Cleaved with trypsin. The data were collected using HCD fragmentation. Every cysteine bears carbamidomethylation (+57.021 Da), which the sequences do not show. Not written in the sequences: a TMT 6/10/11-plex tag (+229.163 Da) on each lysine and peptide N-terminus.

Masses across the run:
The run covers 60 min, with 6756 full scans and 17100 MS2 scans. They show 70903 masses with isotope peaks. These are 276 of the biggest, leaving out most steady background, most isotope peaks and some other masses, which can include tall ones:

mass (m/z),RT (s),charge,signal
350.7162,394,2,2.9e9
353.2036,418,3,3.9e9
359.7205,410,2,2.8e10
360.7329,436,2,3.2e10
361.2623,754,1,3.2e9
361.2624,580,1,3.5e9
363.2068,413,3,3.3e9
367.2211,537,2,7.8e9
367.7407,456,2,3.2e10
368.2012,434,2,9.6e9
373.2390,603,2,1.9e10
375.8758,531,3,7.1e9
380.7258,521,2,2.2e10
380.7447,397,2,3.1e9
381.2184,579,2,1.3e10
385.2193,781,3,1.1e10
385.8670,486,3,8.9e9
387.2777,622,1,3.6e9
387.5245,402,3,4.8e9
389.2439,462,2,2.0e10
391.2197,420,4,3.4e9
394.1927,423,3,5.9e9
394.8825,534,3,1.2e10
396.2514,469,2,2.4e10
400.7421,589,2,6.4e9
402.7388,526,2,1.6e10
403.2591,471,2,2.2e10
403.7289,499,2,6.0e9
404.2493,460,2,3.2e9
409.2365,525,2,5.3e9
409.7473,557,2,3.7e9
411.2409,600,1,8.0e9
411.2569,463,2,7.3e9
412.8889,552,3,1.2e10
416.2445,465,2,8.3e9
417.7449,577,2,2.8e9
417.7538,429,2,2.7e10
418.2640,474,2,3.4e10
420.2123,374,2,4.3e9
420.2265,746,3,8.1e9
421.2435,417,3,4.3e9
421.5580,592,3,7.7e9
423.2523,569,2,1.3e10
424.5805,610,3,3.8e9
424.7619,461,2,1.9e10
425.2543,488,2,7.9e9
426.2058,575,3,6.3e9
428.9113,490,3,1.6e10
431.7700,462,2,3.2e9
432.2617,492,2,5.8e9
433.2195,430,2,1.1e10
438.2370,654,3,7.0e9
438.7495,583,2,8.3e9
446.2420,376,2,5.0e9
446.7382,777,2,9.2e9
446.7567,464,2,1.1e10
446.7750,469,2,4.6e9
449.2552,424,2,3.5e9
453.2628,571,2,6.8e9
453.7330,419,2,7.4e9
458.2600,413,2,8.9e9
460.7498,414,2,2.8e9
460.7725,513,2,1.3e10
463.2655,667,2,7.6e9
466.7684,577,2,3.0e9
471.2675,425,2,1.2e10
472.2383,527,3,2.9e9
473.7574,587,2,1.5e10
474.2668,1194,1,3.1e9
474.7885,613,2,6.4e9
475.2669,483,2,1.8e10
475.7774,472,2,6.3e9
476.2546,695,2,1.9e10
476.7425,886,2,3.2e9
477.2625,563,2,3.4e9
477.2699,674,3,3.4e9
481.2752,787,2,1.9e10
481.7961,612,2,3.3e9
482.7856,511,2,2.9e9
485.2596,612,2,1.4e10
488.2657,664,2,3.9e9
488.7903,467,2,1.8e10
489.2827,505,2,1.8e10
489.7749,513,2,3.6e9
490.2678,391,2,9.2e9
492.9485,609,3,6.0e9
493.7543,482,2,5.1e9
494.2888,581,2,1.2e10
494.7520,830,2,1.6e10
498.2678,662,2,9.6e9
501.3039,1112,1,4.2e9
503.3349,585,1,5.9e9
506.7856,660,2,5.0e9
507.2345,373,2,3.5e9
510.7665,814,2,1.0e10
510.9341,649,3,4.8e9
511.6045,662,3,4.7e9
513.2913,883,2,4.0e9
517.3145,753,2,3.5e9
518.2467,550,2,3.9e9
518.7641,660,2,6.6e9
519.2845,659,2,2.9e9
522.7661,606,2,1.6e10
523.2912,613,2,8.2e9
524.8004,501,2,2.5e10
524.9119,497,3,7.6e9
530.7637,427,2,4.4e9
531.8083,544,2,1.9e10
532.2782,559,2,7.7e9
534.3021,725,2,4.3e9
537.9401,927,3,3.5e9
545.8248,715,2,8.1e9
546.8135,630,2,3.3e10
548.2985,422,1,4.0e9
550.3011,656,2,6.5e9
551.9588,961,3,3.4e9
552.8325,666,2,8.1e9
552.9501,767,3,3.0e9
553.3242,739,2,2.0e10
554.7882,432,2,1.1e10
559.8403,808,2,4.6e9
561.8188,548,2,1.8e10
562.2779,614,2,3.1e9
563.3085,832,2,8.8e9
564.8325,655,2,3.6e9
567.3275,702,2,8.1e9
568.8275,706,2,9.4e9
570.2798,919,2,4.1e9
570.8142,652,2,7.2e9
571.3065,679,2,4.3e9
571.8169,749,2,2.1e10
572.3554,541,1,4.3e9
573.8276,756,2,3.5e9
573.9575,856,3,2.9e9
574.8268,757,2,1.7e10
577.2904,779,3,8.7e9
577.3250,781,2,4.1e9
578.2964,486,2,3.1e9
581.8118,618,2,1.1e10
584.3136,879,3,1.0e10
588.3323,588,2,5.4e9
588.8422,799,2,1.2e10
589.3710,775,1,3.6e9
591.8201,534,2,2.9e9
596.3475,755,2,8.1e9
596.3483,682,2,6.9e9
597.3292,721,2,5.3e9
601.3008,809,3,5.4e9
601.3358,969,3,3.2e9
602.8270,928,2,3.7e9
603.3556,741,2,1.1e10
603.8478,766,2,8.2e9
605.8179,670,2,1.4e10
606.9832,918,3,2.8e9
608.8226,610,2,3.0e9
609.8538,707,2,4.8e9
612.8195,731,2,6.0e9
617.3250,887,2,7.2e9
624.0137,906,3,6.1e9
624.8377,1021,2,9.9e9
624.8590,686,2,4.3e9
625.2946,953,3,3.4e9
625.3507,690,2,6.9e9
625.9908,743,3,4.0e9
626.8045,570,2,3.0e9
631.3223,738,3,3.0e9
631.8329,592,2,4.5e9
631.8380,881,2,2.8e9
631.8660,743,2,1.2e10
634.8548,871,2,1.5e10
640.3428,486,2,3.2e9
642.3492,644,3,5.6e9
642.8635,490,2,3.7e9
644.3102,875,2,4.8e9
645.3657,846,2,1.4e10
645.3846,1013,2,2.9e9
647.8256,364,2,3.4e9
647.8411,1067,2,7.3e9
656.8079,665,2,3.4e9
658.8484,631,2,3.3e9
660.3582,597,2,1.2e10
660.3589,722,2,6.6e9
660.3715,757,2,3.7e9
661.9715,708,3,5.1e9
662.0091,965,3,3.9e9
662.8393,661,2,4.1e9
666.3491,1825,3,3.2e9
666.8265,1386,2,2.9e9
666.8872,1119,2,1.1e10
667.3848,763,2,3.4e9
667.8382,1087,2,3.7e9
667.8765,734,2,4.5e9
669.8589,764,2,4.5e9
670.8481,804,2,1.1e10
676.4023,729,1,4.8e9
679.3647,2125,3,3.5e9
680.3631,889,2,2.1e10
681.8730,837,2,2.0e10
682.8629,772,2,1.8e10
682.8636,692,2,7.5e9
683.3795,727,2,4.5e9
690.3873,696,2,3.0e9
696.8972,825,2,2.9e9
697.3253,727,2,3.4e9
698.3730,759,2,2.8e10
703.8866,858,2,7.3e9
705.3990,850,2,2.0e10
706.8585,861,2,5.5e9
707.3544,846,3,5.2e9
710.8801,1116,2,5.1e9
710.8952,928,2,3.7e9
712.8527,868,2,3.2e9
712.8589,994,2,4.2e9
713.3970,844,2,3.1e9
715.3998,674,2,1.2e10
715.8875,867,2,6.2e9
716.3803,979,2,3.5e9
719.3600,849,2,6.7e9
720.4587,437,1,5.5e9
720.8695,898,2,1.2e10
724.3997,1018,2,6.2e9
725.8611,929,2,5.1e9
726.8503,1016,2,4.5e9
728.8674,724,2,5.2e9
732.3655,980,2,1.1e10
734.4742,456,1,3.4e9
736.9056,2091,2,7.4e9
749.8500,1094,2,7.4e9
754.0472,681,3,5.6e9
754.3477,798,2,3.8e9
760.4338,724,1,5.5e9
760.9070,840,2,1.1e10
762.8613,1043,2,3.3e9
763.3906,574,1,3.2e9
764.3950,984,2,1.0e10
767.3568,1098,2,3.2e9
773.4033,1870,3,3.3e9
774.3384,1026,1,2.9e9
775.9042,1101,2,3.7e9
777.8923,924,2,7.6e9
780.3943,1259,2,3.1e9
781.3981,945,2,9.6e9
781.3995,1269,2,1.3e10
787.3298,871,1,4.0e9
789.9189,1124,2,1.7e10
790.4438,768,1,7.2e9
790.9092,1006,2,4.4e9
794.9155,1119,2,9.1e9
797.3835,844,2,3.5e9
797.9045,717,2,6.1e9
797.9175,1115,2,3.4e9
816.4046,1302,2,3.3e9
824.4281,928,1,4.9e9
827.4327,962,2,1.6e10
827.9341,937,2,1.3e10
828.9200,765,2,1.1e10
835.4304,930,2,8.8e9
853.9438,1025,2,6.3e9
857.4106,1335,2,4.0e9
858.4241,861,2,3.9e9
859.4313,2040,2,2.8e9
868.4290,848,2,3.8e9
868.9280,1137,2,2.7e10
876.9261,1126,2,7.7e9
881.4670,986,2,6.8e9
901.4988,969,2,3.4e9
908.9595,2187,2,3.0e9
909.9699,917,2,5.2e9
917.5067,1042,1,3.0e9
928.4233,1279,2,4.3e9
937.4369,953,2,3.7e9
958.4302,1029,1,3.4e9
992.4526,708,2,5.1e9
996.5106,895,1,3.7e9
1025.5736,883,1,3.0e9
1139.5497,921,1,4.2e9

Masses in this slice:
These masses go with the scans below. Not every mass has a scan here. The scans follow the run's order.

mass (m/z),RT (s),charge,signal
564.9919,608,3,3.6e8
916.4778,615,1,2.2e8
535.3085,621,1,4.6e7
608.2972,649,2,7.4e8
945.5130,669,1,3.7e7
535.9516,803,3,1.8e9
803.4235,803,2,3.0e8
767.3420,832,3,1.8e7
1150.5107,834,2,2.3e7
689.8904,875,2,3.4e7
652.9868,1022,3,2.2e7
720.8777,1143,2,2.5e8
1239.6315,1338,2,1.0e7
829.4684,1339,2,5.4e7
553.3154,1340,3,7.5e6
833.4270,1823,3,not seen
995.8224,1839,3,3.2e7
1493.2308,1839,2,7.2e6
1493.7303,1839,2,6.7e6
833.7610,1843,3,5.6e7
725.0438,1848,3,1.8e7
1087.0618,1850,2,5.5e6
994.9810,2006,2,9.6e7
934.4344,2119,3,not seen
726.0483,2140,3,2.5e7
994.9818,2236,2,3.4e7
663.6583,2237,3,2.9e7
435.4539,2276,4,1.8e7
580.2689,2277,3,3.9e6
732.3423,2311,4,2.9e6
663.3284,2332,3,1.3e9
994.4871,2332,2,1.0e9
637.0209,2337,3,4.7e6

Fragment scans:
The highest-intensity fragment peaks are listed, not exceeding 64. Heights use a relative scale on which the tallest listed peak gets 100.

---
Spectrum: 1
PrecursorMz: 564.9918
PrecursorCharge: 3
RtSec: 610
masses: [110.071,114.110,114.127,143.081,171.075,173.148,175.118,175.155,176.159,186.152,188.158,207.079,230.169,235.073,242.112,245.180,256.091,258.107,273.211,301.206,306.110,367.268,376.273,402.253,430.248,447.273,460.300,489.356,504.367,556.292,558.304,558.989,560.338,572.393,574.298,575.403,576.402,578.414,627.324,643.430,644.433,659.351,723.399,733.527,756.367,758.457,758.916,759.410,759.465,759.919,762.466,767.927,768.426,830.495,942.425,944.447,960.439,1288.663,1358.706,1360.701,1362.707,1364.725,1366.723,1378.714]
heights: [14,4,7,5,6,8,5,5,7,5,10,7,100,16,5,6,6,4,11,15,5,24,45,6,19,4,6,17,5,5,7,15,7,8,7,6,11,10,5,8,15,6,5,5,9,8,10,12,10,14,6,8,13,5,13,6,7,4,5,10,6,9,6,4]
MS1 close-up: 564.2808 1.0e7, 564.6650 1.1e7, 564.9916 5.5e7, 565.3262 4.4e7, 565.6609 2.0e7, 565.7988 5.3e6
Peptide candidates:
  AEGSP[Oxidation]SEGKK [fair]
Assignments: 376.273 is y1, 733.527 is y2, 367.268 is y2(2+), 460.300 is y4(2+), 560.338 is y6(2+), 301.206 is b1, 430.248 is b2, 574.298 is b4, 960.439 is b8, 659.351 is b9(2+), 556.292 is b4-18, 756.367 is b6-18, 942.425 is b8-18, 273.211 is a1, 402.253 is a2, 558.989 is precursor-18(3+), 258.107 is internal-GSP[Oxidation], 230.169 is cleaved tag

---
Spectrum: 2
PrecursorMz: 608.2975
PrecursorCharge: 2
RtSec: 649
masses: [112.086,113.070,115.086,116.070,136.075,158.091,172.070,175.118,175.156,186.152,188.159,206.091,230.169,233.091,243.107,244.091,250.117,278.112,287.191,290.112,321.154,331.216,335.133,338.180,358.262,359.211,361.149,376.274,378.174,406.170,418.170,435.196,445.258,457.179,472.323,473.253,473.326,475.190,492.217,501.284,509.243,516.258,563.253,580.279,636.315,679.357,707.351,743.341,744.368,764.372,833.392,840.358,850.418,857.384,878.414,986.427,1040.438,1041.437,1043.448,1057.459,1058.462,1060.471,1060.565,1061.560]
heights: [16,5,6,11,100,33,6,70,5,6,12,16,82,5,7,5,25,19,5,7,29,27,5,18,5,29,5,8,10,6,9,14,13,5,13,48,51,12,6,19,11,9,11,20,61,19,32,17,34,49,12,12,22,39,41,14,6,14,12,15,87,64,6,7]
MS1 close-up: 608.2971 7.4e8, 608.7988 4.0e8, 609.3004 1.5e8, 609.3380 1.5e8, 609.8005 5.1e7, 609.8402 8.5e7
Peptide candidates:
  ENYAGNYR [firm]
Assignments: 175.118 is y1, 338.180 is y2, 509.243 is y4, 580.279 is y5, 743.341 is y6, 857.384 is y7, 359.211 is b1, 473.253 is b2, 636.315 is b3, 707.351 is b4, 764.372 is b5, 878.414 is b6, 158.091 is y1-17, 321.154 is y2-17, 435.196 is y3-17, 492.217 is y4-17, 563.253 is y5-17, 840.358 is y7-17, 331.216 is a1, 445.258 is a2, 679.357 is a4, 850.418 is a6, 172.070 is internal-GN, 243.107 is internal-AGN, 250.117 is internal-NY-28, 278.112 is internal-NY, 335.133 is internal-GNY, 406.170 is internal-NYAG, 112.086 is imm R-17, 136.075 is imm Y, 230.169 is cleaved tag

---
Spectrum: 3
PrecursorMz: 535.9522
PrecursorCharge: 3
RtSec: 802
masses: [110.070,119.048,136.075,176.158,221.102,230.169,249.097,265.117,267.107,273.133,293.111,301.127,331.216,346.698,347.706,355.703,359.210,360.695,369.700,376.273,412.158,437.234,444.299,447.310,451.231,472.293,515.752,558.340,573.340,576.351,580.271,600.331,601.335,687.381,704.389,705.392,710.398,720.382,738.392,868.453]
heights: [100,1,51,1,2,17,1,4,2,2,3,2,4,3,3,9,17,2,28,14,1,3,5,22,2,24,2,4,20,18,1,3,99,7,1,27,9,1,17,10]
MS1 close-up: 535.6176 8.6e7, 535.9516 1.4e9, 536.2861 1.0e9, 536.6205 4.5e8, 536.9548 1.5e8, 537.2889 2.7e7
Peptide candidates:
  ELEHYEEAK [firm]
Assignments: 376.273 is y1, 447.310 is y2, 576.351 is y3, 705.392 is y4, 868.453 is y5, 359.210 is b1, 472.293 is b2, 601.335 is b3, 738.392 is b4, 369.700 is b4(2+), 451.231 is b5(2+), 515.752 is b6(2+), 580.271 is b7(2+), 558.340 is y3-18, 687.381 is y4-18, 720.382 is b4-18, 360.695 is b4-18(2+), 331.216 is a1, 444.299 is a2, 573.340 is a3, 710.398 is a4, 249.097 is internal-EH-18, 265.117 is internal-YE-28, 267.107 is internal-EH, 273.133 is internal-HY-28, 293.111 is internal-YE, 301.127 is internal-HY, 110.070 is imm H, 136.075 is imm Y, 230.169 is cleaved tag

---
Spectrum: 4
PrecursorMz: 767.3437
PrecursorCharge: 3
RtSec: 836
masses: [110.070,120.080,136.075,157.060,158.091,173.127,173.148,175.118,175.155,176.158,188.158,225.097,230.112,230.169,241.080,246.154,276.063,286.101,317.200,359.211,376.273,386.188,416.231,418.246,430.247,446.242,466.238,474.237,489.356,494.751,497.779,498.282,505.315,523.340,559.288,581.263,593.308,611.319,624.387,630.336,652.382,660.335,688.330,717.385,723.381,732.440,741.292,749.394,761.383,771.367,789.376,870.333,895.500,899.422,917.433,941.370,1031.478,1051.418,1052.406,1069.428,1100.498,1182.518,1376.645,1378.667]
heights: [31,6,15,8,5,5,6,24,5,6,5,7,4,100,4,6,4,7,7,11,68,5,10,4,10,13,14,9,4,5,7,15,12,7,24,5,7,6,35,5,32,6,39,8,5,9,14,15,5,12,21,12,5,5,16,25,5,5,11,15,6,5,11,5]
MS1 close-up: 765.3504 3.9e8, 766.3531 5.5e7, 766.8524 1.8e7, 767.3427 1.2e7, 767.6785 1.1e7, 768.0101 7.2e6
Peptide candidates:
  EAEETQNSLQAECDQYR [firm]
Assignments: 175.118 is y1, 466.238 is y3, 581.263 is y4, 741.292 is y5, 870.333 is y6, 941.370 is y7, 1069.428 is y8, 1182.518 is y9, 359.211 is b1, 430.247 is b2, 559.288 is b3, 688.330 is b4, 789.376 is b5, 917.433 is b6, 1031.478 is b7, 158.091 is y1-17, 1051.418 is y8-18, 1052.406 is y8-17, 771.367 is b5-18, 899.422 is b6-18, 1100.498 is b8-18, 660.335 is a4, 761.383 is a5, 136.075 is imm Y, 230.169 is cleaved tag

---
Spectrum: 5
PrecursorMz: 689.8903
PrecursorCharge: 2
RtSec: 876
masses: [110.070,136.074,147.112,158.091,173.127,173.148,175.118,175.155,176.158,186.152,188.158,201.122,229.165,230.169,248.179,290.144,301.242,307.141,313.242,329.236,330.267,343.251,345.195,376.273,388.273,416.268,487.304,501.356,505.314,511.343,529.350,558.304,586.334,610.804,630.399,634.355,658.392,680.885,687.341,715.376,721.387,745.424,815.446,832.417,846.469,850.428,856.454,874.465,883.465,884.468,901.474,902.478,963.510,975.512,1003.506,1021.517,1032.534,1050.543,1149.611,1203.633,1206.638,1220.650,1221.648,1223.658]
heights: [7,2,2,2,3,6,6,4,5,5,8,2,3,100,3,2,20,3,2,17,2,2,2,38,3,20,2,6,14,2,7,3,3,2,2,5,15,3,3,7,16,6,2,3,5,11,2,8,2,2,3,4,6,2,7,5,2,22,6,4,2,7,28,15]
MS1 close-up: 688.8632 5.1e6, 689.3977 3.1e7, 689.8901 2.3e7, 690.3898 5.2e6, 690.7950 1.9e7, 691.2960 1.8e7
Peptide candidates:
  VSIESEEK [firm]
Assignments: 376.273 is y1, 505.314 is y2, 634.355 is y3, 721.387 is y4, 850.428 is y5, 963.510 is y6, 1050.543 is y7, 329.236 is b1, 416.268 is b2, 529.350 is b3, 658.392 is b4, 745.424 is b5, 874.465 is b6, 1003.506 is b7, 487.304 is y2-18, 832.417 is y5-18, 1032.534 is y7-18, 511.343 is b3-18, 856.454 is b6-18, 301.242 is a1, 388.273 is a2, 501.356 is a3, 630.399 is a4, 846.469 is a6, 975.512 is a7, 680.885 is precursor-18(2+), 173.127 is internal-SI-28, 201.122 is internal-SI, 230.169 is cleaved tag

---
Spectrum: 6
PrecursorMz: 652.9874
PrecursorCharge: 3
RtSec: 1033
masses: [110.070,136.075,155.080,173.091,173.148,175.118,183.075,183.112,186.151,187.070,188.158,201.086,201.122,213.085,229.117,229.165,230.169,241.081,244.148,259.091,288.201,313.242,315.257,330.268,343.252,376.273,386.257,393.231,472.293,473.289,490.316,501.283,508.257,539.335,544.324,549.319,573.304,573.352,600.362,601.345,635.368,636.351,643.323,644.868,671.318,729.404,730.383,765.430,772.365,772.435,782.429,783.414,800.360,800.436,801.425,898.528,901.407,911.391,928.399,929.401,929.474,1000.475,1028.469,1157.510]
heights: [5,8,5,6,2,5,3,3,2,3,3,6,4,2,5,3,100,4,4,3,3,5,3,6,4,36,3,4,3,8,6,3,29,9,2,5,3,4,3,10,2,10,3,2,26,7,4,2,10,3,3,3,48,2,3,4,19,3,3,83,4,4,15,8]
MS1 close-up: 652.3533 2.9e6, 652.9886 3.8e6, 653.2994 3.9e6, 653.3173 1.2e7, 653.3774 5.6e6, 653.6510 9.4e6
Peptide candidates:
  YDYEEVEAE[Dehydrated]GANK [good]
Assignments: 376.273 is y1, 490.316 is y2, 729.404 is y5, 800.436 is y6, 929.474 is y7, 393.231 is b1, 508.257 is b2, 671.318 is b3, 800.360 is b4, 929.401 is b5, 1028.469 is b6, 1157.510 is b7, 473.289 is y2-17, 544.324 is y3-17, 600.362 is y4-18, 601.345 is y4-17, 782.429 is y6-18, 783.414 is y6-17, 911.391 is b5-18, 643.323 is a3, 772.365 is a4, 901.407 is a5, 1000.475 is a6, 155.080 is internal-AE[Dehydrated]-28, 173.091 is internal-EA-28, 183.075 is internal-AE[Dehydrated], 201.086 is internal-EA, 201.122 is internal-EV-28, 229.117 is internal-EV, 241.081 is internal-EE-18, 259.091 is internal-EE, 136.075 is imm Y, 230.169 is cleaved tag

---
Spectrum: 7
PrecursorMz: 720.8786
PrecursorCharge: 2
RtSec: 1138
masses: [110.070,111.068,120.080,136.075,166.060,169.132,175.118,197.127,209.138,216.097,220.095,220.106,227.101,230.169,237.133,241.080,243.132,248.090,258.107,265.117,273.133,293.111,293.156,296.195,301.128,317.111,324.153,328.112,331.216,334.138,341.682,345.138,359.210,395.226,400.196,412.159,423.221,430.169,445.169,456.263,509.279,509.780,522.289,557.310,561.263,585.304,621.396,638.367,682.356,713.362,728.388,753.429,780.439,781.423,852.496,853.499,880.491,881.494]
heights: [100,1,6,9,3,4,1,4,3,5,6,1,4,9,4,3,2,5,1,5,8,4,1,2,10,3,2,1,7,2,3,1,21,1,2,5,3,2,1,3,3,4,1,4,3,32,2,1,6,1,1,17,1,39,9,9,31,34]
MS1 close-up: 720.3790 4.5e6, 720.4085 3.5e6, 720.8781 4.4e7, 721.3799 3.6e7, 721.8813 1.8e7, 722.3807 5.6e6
Peptide candidates:
  EPEPVVHYEI [firm]
Assignments: 561.263 is y4, 359.210 is b1, 456.263 is b2, 585.304 is b3, 682.356 is b4, 781.423 is b5, 880.491 is b6, 509.279 is b7(2+), 243.132 is y2-18, 331.216 is a1, 557.310 is a3, 753.429 is a5, 852.496 is a6, 169.132 is internal-PV-28, 197.127 is internal-PV, 209.138 is internal-VH-28, 227.101 is internal-PE, 237.133 is internal-VH, 265.117 is internal-YE-28, 273.133 is internal-HY-28, 293.111 is internal-YE, 296.195 is internal-PVV, 301.128 is internal-HY, 324.153 is internal-PEP, 400.196 is internal-VHY, 412.159 is internal-HYE-18, 423.221 is internal-PEPV, 430.169 is internal-HYE, 522.289 is internal-PEPVV, 110.070 is imm H, 136.075 is imm Y, 230.169 is cleaved tag, 853.499 is a6 iso1, 881.494 is b6 iso1

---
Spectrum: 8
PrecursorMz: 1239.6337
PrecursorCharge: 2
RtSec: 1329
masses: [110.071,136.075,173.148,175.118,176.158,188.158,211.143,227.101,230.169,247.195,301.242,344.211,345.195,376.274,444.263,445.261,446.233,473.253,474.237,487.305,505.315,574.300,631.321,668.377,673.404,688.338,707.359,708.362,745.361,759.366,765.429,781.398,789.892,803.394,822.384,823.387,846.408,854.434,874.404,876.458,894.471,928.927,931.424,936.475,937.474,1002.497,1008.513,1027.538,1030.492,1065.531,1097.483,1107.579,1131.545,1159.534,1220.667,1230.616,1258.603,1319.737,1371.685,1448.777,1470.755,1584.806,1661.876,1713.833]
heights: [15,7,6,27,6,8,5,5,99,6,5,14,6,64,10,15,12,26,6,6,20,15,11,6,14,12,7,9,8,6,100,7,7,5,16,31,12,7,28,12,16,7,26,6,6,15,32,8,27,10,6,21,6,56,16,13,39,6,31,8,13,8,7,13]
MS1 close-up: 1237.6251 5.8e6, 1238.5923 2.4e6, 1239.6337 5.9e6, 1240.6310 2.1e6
Peptide candidates:
  NETGGGEGVEVLVNEPYEK [firm]
Assignments: 376.274 is y1, 505.315 is y2, 668.377 is y3, 765.429 is y4, 894.471 is y5, 1008.513 is y6, 1107.579 is y7, 1220.667 is y8, 1319.737 is y9, 1448.777 is y10, 344.211 is b1, 473.253 is b2, 574.300 is b3, 631.321 is b4, 688.338 is b5, 745.361 is b6, 874.404 is b7, 931.424 is b8, 1030.492 is b9, 1159.534 is b10, 1258.603 is b11, 1371.685 is b12, 1470.755 is b13, 1584.806 is b14, 1713.833 is b15, 487.305 is y2-18, 876.458 is y5-18, 445.261 is a2, 846.408 is a7, 1002.497 is a9, 1131.545 is a10, 1230.616 is a11, 227.101 is internal-EP, 136.075 is imm Y, 230.169 is cleaved tag

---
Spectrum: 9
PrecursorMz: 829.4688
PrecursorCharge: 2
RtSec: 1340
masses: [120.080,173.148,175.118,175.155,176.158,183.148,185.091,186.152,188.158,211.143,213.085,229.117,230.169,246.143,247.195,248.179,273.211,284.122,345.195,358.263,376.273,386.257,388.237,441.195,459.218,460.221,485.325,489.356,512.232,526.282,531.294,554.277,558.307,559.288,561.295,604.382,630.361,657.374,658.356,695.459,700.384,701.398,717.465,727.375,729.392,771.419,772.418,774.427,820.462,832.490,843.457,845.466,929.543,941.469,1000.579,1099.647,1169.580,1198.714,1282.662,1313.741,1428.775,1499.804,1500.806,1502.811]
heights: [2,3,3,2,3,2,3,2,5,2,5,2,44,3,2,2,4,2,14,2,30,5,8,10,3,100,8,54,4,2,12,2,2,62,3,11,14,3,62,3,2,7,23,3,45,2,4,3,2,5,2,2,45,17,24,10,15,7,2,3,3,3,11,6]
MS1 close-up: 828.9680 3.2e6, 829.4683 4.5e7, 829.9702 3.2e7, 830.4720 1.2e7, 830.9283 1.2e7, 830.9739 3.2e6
Peptide candidates:
  DDVVAPDLDLK [firm]
Assignments: 376.273 is y1, 489.356 is y2, 604.382 is y3, 717.465 is y4, 832.490 is y5, 929.543 is y6, 1000.579 is y7, 1099.647 is y8, 1198.714 is y9, 1313.741 is y10, 657.374 is y10(2+), 345.195 is b1, 460.221 is b2, 559.288 is b3, 658.356 is b4, 729.392 is b5, 941.469 is b7, 1169.580 is b9, 1282.662 is b10, 358.263 is y1-18, 531.294 is a3, 630.361 is a4, 701.398 is a5, 820.462 is precursor-18(2+), 185.091 is internal-PD-28, 213.085 is internal-PD, 229.117 is internal-DL, 284.122 is internal-APD, 441.195 is internal-PDLD, 554.277 is internal-PDLDL, 230.169 is cleaved tag

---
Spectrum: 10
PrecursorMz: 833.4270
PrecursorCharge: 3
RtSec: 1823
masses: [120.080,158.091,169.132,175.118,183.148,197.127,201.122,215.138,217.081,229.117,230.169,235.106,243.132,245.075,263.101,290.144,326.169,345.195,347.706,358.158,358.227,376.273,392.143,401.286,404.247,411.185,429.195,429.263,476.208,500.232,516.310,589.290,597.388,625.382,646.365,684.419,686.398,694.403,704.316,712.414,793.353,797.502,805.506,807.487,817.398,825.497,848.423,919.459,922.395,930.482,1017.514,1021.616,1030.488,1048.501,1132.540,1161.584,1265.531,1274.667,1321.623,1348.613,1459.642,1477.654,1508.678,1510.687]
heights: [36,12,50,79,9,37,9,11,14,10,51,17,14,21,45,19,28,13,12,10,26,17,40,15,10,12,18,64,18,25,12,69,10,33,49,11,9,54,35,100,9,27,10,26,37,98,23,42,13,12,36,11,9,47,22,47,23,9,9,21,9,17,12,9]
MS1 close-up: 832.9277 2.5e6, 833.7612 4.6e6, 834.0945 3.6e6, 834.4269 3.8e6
Peptide candidates:
  QAPVSLPVESEDSLIDLGEDR [firm]
Assignments: 175.118 is y1, 290.144 is y2, 476.208 is y4, 589.290 is y5, 704.316 is y6, 817.398 is y7, 930.482 is y8, 1017.514 is y9, 1132.540 is y10, 1348.613 is y12, 1477.654 is y13, 358.227 is b1, 429.263 is b2, 625.382 is b4, 712.414 is b5, 825.497 is b6, 1021.616 is b8, 158.091 is y1-17, 1459.642 is y13-18, 694.403 is b5-18, 807.487 is b6-18, 597.388 is a4, 684.419 is a5, 797.502 is a6, 169.132 is internal-PV-28, 197.127 is internal-PV, 201.122 is internal-SL, 217.081 is internal-ES, 229.117 is internal-VE, 245.075 is internal-ED, 326.169 is internal-PVE, 230.169 is cleaved tag

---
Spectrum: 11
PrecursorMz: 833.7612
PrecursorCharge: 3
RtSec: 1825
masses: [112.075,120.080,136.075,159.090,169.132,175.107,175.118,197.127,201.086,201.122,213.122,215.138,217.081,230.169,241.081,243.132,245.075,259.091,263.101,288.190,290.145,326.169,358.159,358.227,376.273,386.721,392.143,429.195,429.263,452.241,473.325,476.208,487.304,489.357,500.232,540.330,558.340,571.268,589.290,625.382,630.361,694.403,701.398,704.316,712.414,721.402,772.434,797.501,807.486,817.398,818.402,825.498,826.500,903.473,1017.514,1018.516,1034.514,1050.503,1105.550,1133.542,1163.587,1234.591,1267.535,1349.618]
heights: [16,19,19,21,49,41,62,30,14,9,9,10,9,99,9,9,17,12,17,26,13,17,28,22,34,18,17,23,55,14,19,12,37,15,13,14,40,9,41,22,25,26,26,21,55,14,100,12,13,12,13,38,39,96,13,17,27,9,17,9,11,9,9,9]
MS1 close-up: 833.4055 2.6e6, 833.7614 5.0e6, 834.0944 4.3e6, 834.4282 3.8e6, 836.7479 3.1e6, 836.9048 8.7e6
Peptide candidates:
  QAPVSLPVESEDSLIDLGEDR selected as M+1 [firm]
Assignments: 175.118 is y1, 290.145 is y2, 476.208 is y4, 589.290 is y5, 704.316 is y6, 817.398 is y7, 1017.514 is y9, 358.227 is b1, 429.263 is b2, 625.382 is b4, 712.414 is b5, 825.498 is b6, 694.403 is b5-18, 807.486 is b6-18, 797.501 is a6, 326.169 is internal-PVE, 230.169 is cleaved tag, 818.402 is y7 iso1, 826.500 is b6 iso1, 1018.516 is y9 iso1

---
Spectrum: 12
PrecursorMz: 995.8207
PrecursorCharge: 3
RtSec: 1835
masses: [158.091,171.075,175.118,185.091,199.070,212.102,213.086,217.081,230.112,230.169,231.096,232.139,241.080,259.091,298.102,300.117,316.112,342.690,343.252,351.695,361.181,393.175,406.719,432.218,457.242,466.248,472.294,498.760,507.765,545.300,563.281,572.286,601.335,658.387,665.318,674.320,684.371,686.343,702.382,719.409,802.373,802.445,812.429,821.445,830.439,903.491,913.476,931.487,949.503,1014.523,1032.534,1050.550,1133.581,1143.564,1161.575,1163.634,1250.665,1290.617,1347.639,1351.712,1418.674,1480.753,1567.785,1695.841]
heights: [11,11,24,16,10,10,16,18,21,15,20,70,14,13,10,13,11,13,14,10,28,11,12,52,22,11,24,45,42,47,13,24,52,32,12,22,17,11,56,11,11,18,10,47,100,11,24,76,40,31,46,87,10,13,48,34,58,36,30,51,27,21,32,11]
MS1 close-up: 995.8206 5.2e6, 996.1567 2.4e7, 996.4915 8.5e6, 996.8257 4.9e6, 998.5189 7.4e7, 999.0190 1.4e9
Peptide candidates:
  LEETQTTEEGASETSLTQYLLAEGR [firm]
Assignments: 175.118 is y1, 232.139 is y2, 361.181 is y3, 432.218 is y4, 545.300 is y5, 658.387 is y6, 821.445 is y7, 949.503 is y8, 1050.550 is y9, 1163.634 is y10, 1250.665 is y11, 1351.712 is y12, 1480.753 is y13, 1567.785 is y14, 1695.841 is y16, 343.252 is b1, 472.294 is b2, 601.335 is b3, 702.382 is b4, 830.439 is b5, 931.487 is b6, 1032.534 is b7, 1161.575 is b8, 1290.617 is b9, 1347.639 is b10, 1418.674 is b11, 158.091 is y1-17, 466.248 is y8-18(2+), 684.371 is b4-18, 812.429 is b5-18, 913.476 is b6-18, 1014.523 is b7-18, 1143.564 is b8-18, 802.445 is a5, 903.491 is a6, 1133.581 is a8, 199.070 is internal-SE-18, 212.102 is internal-TQ-18, 213.086 is internal-ET-18, 217.081 is internal-SE, 230.112 is internal-TQ, 231.096 is internal-ET, 241.080 is internal-EE-18, 259.091 is internal-EE, 298.102 is internal-EEG-18, 316.112 is internal-EEG, 393.175 is internal-TQY, 230.169 is cleaved tag

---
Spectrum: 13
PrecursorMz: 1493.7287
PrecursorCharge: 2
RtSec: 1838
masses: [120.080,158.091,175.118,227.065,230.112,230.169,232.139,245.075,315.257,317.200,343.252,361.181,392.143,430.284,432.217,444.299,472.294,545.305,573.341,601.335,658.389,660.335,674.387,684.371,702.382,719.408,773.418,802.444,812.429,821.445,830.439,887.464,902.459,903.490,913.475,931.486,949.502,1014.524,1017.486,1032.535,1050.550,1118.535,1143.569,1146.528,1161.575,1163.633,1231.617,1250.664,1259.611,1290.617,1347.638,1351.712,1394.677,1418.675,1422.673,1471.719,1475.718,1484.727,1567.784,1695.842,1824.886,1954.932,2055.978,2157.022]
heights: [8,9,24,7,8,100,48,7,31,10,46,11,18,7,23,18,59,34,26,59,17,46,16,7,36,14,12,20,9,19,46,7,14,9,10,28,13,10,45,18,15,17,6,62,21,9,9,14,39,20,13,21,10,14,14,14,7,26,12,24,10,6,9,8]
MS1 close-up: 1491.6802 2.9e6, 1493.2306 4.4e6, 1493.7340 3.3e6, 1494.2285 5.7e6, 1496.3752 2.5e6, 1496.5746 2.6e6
Peptide candidates:
  LEETQTTEEGASETSLTQYLLAEGR selected as M+1 [firm]
Assignments: 175.118 is y1, 232.139 is y2, 361.181 is y3, 432.217 is y4, 545.305 is y5, 658.389 is y6, 821.445 is y7, 949.502 is y8, 1050.550 is y9, 1163.633 is y10, 1250.664 is y11, 1351.712 is y12, 1567.784 is y14, 1695.842 is y16, 1824.886 is y17, 343.252 is b1, 472.294 is b2, 601.335 is b3, 702.382 is b4, 830.439 is b5, 931.486 is b6, 1032.535 is b7, 1161.575 is b8, 1290.617 is b9, 1347.638 is b10, 1418.675 is b11, 158.091 is y1-17, 684.371 is b4-18, 812.429 is b5-18, 913.475 is b6-18, 1014.524 is b7-18, 1143.569 is b8-18, 315.257 is a1, 444.299 is a2, 573.341 is a3, 674.387 is a4, 802.444 is a5, 903.490 is a6, 1484.727 is precursor-17(2+), 230.112 is internal-TQ, 230.169 is cleaved tag

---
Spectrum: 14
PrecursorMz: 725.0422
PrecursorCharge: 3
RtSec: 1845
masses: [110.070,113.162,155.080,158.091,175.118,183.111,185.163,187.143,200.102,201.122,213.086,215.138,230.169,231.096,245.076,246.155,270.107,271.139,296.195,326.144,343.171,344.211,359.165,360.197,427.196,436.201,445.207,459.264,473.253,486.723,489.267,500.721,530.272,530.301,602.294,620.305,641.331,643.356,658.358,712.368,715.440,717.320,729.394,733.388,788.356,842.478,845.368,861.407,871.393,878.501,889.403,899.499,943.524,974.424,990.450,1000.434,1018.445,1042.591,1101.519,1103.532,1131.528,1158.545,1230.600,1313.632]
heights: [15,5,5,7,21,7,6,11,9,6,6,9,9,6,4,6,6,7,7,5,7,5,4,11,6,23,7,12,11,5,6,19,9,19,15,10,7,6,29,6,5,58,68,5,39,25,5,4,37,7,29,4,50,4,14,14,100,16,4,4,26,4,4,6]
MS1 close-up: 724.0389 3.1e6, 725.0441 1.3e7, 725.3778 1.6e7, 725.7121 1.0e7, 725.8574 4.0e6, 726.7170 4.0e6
Peptide candidates:
  NEEDATELVTLAQAVNAR [firm]
Assignments: 175.118 is y1, 246.155 is y2, 360.197 is y3, 459.264 is y4, 530.301 is y5, 658.358 is y6, 729.394 is y7, 842.478 is y8, 943.524 is y9, 1042.591 is y10, 344.211 is b1, 473.253 is b2, 602.294 is b3, 717.320 is b4, 788.356 is b5, 889.403 is b6, 1018.445 is b7, 1131.528 is b8, 1230.600 is b9, 158.091 is y1-17, 343.171 is y3-17, 641.331 is y6-17, 712.368 is y7-17, 871.393 is b6-18, 1000.434 is b7-18, 1313.632 is b10-18, 861.407 is a6, 990.450 is a7, 1103.532 is a8, 183.111 is internal-VT-18, 187.143 is internal-TL-28, 200.102 is internal-AQ, 201.122 is internal-VT, 213.086 is internal-TE-18, 215.138 is internal-TL, 231.096 is internal-TE, 245.076 is internal-ED, 271.139 is internal-AQA, 230.169 is cleaved tag

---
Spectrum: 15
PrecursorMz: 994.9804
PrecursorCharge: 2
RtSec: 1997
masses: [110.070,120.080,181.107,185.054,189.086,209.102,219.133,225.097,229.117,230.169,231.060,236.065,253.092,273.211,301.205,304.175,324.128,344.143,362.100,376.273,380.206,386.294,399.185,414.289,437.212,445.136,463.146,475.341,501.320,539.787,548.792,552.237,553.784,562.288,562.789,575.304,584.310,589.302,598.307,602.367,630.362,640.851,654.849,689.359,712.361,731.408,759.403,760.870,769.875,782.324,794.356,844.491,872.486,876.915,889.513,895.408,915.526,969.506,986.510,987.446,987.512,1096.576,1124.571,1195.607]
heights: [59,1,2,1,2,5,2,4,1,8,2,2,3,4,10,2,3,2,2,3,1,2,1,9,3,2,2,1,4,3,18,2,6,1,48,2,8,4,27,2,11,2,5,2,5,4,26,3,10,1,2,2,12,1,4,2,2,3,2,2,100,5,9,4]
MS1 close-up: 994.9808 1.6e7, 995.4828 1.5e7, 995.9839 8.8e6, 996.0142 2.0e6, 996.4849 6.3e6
Peptide candidates:
  AISEELDHALN[Deamidated]DMTSI [firm]
Assignments: 219.133 is y2, 794.356 is y7, 301.205 is b1, 414.289 is b2, 501.320 is b3, 630.362 is b4, 759.403 is b5, 872.486 is b6, 987.512 is b7, 1124.571 is b8, 562.789 is b8(2+), 1195.607 is b9, 598.307 is b9(2+), 654.849 is b10(2+), 712.361 is b11(2+), 769.875 is b12(2+), 969.506 is b7-18, 553.784 is b8-18(2+), 589.302 is b9-18(2+), 760.870 is b12-18(2+), 876.915 is b14-18(2+), 273.211 is a1, 386.294 is a2, 602.367 is a4, 731.408 is a5, 844.491 is a6, 1096.576 is a8, 181.107 is internal-HA-28, 189.086 is internal-TS, 209.102 is internal-HA, 225.097 is internal-DH-28, 229.117 is internal-LD, 231.060 is internal-N[Deamidated]D, 253.092 is internal-DH, 324.128 is internal-DHA, 344.143 is internal-LN[Deamidated]D, 362.100 is internal-N[Deamidated]DM, 437.212 is internal-LDHA, 463.146 is internal-N[Deamidated]DMT, 110.070 is imm H, 230.169 is cleaved tag

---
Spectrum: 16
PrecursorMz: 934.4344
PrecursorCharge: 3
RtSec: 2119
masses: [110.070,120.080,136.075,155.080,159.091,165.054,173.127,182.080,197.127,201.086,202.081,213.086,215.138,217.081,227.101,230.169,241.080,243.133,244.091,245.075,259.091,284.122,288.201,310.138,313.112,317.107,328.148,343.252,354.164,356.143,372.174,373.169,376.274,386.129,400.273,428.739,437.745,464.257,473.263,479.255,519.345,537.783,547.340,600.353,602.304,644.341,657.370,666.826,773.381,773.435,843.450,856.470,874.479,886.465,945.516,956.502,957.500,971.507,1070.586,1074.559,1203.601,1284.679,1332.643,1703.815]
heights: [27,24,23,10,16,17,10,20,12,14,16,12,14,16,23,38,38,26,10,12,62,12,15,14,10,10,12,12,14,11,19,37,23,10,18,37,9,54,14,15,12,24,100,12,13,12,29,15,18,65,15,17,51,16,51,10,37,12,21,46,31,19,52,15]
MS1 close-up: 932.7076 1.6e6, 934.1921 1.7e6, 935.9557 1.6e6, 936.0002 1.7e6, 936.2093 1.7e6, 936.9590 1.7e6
Peptide candidates:
  IGFPETAEEELEEIASENSDSIY [firm]
Assignments: 182.080 is y1, 343.252 is b1, 400.273 is b2, 547.340 is b3, 773.435 is b5, 874.479 is b6, 945.516 is b7, 1074.559 is b8, 1203.601 is b9, 1332.643 is b10, 1703.815 is b13, 856.470 is b6-18, 519.345 is a3, 310.138 is internal-PET-18, 317.107 is internal-NSD, 328.148 is internal-PET, 354.164 is internal-EEL-18, 372.174 is internal-EEL, 120.080 is imm F, 136.075 is imm Y, 230.169 is cleaved tag

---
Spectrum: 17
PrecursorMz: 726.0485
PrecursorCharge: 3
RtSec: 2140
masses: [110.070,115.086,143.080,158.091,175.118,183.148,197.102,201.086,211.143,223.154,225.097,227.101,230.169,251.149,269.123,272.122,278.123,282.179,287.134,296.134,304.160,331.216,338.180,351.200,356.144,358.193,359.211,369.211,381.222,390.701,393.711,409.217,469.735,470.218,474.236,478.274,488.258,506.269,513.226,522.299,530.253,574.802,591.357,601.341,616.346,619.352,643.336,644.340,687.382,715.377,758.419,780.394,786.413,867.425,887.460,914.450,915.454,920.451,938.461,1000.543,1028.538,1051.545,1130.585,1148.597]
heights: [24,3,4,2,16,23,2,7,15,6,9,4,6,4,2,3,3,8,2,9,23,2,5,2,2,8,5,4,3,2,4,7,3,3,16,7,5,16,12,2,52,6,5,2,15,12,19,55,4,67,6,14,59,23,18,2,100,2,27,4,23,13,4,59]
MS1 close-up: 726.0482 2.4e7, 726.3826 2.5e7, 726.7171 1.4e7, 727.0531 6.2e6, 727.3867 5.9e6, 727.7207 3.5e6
Peptide candidates:
  EDGIAAEIPLASHIPEER [firm]
Assignments: 175.118 is y1, 304.160 is y2, 530.253 is y4, 643.336 is y5, 780.394 is y6, 390.701 is y6(2+), 867.425 is y7, 938.461 is y8, 469.735 is y8(2+), 1051.545 is y9, 1148.597 is y10, 574.802 is y10(2+), 359.211 is b1, 474.236 is b2, 644.340 is b4, 715.377 is b5, 786.413 is b6, 915.454 is b7, 1028.538 is b8, 158.091 is y1-17, 287.134 is y2-17, 513.226 is y4-17, 920.451 is y8-18, 1130.585 is y10-18, 331.216 is a1, 616.346 is a4, 687.382 is a5, 758.419 is a6, 887.460 is a7, 1000.543 is a8, 115.086 is internal-AA-28, 143.080 is internal-AA, 183.148 is internal-IP-28, 197.102 is internal-SH-28, 201.086 is internal-AE, 211.143 is internal-IP, 223.154 is internal-HI-28, 225.097 is internal-SH, 227.101 is internal-PE, 251.149 is internal-HI, 272.122 is internal-AAE, 278.123 is internal-ASH-18, 282.179 is internal-PLA, 296.134 is internal-ASH, 338.180 is internal-SHI, 356.144 is internal-PEE, 369.211 is internal-PLAS, 409.217 is internal-LASH, 506.269 is internal-PLASH, 619.352 is internal-PLASHI, 110.070 is imm H, 230.169 is cleaved tag

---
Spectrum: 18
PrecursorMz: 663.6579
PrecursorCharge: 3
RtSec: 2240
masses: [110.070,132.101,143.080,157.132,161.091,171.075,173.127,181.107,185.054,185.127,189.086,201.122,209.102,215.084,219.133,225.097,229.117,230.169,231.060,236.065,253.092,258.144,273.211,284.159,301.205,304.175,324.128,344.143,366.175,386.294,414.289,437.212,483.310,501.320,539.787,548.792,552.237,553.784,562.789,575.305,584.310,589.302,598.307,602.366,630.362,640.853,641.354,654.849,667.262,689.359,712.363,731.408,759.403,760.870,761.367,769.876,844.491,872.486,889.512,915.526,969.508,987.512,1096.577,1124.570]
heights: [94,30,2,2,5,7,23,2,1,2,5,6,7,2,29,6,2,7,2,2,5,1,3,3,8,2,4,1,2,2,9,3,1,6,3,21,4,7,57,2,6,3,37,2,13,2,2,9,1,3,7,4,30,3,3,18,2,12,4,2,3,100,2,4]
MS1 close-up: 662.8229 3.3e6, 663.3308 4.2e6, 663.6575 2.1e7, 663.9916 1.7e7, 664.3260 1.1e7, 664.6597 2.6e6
The same neutral mass as scan 15, in a different charge state, but 4 min later. Recurring here: that scan's b7, b8, b8(2+), b9(2+), b10(2+), b11(2+), b12(2+) and y2.
Peptide candidates:
  AISEELDHALN[Deamidated]DMTSI [firm]
Assignments: 132.101 is y1, 219.133 is y2, 301.205 is b1, 414.289 is b2, 501.320 is b3, 630.362 is b4, 759.403 is b5, 872.486 is b6, 987.512 is b7, 1124.570 is b8, 562.789 is b8(2+), 598.307 is b9(2+), 654.849 is b10(2+), 712.363 is b11(2+), 769.876 is b12(2+), 201.122 is y2-18, 483.310 is b3-18, 969.508 is b7-18, 553.784 is b8-18(2+), 589.302 is b9-18(2+), 760.870 is b12-18(2+), 761.367 is b12-17(2+), 273.211 is a1, 386.294 is a2, 602.366 is a4, 731.408 is a5, 844.491 is a6, 1096.577 is a8, 157.132 is internal-AL-28, 161.091 is internal-TS-28, 171.075 is internal-TS-18, 181.107 is internal-HA-28, 185.127 is internal-AL, 189.086 is internal-TS, 209.102 is internal-HA, 225.097 is internal-DH-28, 229.117 is internal-LD, 231.060 is internal-N[Deamidated]D, 253.092 is internal-DH, 324.128 is internal-DHA, 344.143 is internal-LN[Deamidated]D, 366.175 is internal-LDH, 437.212 is internal-LDHA, 110.070 is imm H, 230.169 is cleaved tag

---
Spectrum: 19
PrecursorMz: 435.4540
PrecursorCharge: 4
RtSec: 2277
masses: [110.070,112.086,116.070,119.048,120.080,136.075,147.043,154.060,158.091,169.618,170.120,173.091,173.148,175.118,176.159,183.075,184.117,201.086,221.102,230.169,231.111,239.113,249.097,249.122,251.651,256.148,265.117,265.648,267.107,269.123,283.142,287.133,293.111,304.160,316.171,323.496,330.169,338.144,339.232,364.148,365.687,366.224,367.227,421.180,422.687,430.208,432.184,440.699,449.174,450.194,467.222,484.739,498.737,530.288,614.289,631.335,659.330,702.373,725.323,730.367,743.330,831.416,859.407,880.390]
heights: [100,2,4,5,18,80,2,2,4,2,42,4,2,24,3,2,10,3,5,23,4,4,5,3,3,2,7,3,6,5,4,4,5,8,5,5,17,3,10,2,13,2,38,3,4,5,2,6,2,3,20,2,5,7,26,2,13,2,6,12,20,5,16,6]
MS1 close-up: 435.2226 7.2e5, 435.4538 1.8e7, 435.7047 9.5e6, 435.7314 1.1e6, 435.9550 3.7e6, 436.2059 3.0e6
Peptide candidates:
  HYEAEHEFYER [firm]
Assignments: 175.118 is y1, 304.160 is y2, 467.222 is y3, 614.289 is y4, 743.330 is y5, 880.390 is y6, 440.699 is y6(2+), 367.227 is b1, 184.117 is b1(2+), 530.288 is b2, 265.648 is b2(2+), 659.330 is b3, 330.169 is b3(2+), 730.367 is b4, 365.687 is b4(2+), 859.407 is b5, 430.208 is b5(2+), 498.737 is b6(2+), 158.091 is y1-17, 287.133 is y2-17, 450.194 is y3-17, 725.323 is y5-18, 432.184 is y6-17(2+), 339.232 is a1, 631.335 is a3, 702.373 is a4, 831.416 is a5, 173.091 is internal-EA-28, 183.075 is internal-EA-18, 201.086 is internal-EA, 239.113 is internal-EH-28, 249.097 is internal-EH-18, 265.117 is internal-YE-28, 267.107 is internal-EH, 293.111 is internal-YE, 338.144 is internal-AEH, 364.148 is internal-YEA, 110.070 is imm H, 112.086 is imm R-17, 120.080 is imm F, 136.075 is imm Y, 230.169 is cleaved tag

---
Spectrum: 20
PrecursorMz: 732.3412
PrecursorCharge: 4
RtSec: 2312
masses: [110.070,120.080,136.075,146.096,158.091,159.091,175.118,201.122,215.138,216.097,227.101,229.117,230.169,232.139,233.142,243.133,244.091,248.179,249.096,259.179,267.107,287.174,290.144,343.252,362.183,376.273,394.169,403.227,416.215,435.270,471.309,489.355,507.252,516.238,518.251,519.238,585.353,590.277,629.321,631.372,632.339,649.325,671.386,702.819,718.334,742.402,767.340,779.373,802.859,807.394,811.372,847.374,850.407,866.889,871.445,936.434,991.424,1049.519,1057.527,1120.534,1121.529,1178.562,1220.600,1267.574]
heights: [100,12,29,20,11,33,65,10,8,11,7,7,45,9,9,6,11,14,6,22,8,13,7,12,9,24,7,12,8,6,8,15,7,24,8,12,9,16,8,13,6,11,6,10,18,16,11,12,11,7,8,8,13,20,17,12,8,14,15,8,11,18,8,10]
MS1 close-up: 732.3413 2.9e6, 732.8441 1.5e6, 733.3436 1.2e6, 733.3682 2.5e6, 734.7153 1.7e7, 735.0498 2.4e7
Peptide candidates:
  CEAQEGSYLHEAQHWELLPEDR [firm]
Assignments: 175.118 is y1, 290.144 is y2, 516.238 is y4, 629.321 is y5, 742.402 is y6, 871.445 is y7, 1057.527 is y8, 519.238 is b2, 590.277 is b3, 718.334 is b4, 847.374 is b5, 991.424 is b7, 1267.574 is b9, 702.819 is b10(2+), 767.340 is b11(2+), 802.859 is b12(2+), 866.889 is b13(2+), 158.091 is y1-17, 215.138 is internal-EL-28, 227.101 is internal-PE, 243.133 is internal-EL, 249.096 is internal-HE-18, 267.107 is internal-HE, 110.070 is imm H, 136.075 is imm Y, 159.091 is imm W, 230.169 is cleaved tag

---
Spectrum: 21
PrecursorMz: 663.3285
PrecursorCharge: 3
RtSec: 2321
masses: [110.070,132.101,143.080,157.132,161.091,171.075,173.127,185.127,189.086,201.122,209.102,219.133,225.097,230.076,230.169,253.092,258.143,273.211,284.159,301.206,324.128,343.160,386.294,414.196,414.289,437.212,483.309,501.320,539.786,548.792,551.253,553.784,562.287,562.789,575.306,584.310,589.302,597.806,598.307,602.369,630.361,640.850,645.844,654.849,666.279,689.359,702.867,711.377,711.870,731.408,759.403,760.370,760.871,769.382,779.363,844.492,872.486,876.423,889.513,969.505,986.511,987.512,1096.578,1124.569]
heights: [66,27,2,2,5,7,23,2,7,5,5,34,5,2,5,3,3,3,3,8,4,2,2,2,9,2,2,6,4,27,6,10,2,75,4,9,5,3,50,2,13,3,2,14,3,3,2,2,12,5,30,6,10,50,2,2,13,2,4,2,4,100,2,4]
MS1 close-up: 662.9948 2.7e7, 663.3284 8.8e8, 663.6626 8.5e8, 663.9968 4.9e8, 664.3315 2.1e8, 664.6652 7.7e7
Relative to scan 15, the neutral mass is about 0.98 Da lighter. Shared peaks include that scan's b5, b6, b7, b8, b8(2+), b9(2+), b10(2+) and y2. Shifted by that mass, divided by the ion's charge: that scan's b11(2+) to 711.870, b12(2+) to 769.382.
Peptide candidates:
  AISEELDHALNDMTSI [firm]
Assignments: 132.101 is y1, 219.133 is y2, 301.206 is b1, 414.289 is b2, 501.320 is b3, 630.361 is b4, 759.403 is b5, 872.486 is b6, 987.512 is b7, 1124.569 is b8, 562.789 is b8(2+), 598.307 is b9(2+), 654.849 is b10(2+), 711.870 is b11(2+), 769.382 is b12(2+), 201.122 is y2-18, 483.309 is b3-18, 969.505 is b7-18, 553.784 is b8-18(2+), 589.302 is b9-18(2+), 645.844 is b10-18(2+), 702.867 is b11-18(2+), 760.871 is b12-17(2+), 876.423 is b14-18(2+), 273.211 is a1, 386.294 is a2, 602.369 is a4, 731.408 is a5, 844.492 is a6, 1096.578 is a8, 157.132 is internal-AL-28, 161.091 is internal-TS-28, 171.075 is internal-TS-18, 185.127 is internal-AL, 189.086 is internal-TS, 209.102 is internal-HA, 225.097 is internal-DH-28, 230.076 is internal-ND, 253.092 is internal-DH, 324.128 is internal-DHA, 343.160 is internal-LND, 414.196 is internal-ALND, 437.212 is internal-LDHA, 110.070 is imm H, 230.169 is cleaved tag

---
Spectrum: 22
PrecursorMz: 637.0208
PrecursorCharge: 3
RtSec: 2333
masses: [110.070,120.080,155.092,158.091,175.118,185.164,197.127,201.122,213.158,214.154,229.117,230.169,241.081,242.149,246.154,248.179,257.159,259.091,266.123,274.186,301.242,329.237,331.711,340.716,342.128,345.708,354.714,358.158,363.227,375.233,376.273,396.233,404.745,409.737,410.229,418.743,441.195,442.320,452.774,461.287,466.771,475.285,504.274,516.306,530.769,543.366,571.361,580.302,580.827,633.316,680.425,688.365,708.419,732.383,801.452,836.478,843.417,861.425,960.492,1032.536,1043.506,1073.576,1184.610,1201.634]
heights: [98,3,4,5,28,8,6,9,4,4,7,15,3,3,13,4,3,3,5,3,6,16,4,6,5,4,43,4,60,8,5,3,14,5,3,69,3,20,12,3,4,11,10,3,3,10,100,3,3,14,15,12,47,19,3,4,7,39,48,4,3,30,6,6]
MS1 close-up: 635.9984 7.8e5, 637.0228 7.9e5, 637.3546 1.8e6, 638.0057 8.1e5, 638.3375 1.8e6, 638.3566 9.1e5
Peptide candidates:
  VLEHQLVEVEETVR [firm]
Assignments: 175.118 is y1, 274.186 is y2, 375.233 is y3, 504.274 is y4, 633.316 is y5, 732.383 is y6, 861.425 is y7, 960.492 is y8, 1073.576 is y9, 1201.634 is y10, 329.237 is b1, 442.320 is b2, 571.361 is b3, 708.419 is b4, 354.714 is b4(2+), 836.478 is b5, 418.743 is b5(2+), 475.285 is b6(2+), 158.091 is y1-17, 257.159 is y2-17, 843.417 is y7-18, 1184.610 is y10-17, 345.708 is b4-18(2+), 409.737 is b5-18(2+), 410.229 is b5-17(2+), 466.771 is b6-17(2+), 516.306 is b7-17(2+), 580.827 is b8-17(2+), 301.242 is a1, 543.366 is a3, 680.425 is a4, 185.164 is internal-LV-28, 201.122 is internal-TV, 213.158 is internal-LV, 214.154 is internal-QL-28, 229.117 is internal-VE, 241.081 is internal-EE-18, 242.149 is internal-QL, 259.091 is internal-EE, 266.123 is internal-HQ, 358.158 is internal-EVE, 110.070 is imm H, 230.169 is cleaved tag

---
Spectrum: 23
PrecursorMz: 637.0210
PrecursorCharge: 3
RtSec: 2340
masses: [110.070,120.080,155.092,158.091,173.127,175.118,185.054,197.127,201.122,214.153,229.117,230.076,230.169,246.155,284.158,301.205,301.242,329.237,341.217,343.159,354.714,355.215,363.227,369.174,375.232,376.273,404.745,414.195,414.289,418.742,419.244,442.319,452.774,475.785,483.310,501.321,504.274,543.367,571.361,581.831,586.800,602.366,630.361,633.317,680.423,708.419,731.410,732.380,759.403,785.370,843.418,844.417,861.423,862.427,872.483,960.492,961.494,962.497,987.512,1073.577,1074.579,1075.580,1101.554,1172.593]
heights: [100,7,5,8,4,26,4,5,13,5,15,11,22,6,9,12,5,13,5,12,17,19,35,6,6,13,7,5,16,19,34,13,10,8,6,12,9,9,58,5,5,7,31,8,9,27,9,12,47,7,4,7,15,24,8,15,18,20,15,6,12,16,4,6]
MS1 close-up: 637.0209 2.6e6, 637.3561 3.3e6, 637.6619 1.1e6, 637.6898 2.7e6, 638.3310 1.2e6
Same precursor as scan 22 and at about the same time. Shared peaks include that scan's y1, y3, y4, y5, y6, y7, y8 and y9.
Peptide candidates:
  VLEHQLVEVEETVR [firm]
Assignments: 175.118 is y1, 375.232 is y3, 504.274 is y4, 633.317 is y5, 732.380 is y6, 861.423 is y7, 960.492 is y8, 1073.577 is y9, 329.237 is b1, 442.319 is b2, 571.361 is b3, 708.419 is b4, 354.714 is b4(2+), 418.742 is b5(2+), 158.091 is y1-17, 843.418 is y7-18, 630.361 is b9-17(2+), 759.403 is b11-17(2+), 301.242 is a1, 543.367 is a3, 680.423 is a4, 173.127 is internal-TV-28, 201.122 is internal-TV, 229.117 is internal-VE, 341.217 is internal-QLV, 110.070 is imm H, 230.169 is cleaved tag, 961.494 is y8 iso1, 962.497 is y8 iso2

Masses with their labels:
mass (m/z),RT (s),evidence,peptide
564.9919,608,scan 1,AEGSP[Oxidation]SEGKK (uncertain)
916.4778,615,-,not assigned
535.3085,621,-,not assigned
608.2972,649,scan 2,ENYAGNYR
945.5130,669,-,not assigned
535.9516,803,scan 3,ELEHYEEAK
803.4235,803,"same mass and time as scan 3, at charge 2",ELEHYEEAK
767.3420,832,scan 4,EAEETQNSLQAECDQYR
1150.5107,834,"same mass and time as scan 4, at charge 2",EAEETQNSLQAECDQYR
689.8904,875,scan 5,VSIESEEK
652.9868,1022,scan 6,YDYEEVEAE[Dehydrated]GANK
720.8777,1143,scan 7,EPEPVVHYEI
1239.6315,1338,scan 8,NETGGGEGVEVLVNEPYEK
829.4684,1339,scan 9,DDVVAPDLDLK
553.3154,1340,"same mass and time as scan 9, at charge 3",DDVVAPDLDLK
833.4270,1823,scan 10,QAPVSLPVESEDSLIDLGEDR
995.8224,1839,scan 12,LEETQTTEEGASETSLTQYLLAEGR
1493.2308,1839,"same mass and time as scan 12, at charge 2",LEETQTTEEGASETSLTQYLLAEGR
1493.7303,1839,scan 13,LEETQTTEEGASETSLTQYLLAEGR selected as M+1
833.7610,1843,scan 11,QAPVSLPVESEDSLIDLGEDR selected as M+1
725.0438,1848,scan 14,NEEDATELVTLAQAVNAR
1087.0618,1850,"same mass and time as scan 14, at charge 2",NEEDATELVTLAQAVNAR
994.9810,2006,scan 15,AISEELDHALN[Deamidated]DMTSI
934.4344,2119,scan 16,IGFPETAEEELEEIASENSDSIY
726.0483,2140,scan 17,EDGIAAEIPLASHIPEER
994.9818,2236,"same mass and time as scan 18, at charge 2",AISEELDHALN[Deamidated]DMTSI
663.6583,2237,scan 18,AISEELDHALN[Deamidated]DMTSI
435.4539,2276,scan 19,HYEAEHEFYER
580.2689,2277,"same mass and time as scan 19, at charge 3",HYEAEHEFYER
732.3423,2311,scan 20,CEAQEGSYLHEAQHWELLPEDR
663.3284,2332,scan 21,AISEELDHALNDMTSI
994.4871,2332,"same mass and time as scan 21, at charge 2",AISEELDHALNDMTSI
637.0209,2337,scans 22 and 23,VLEHQLVEVEETVR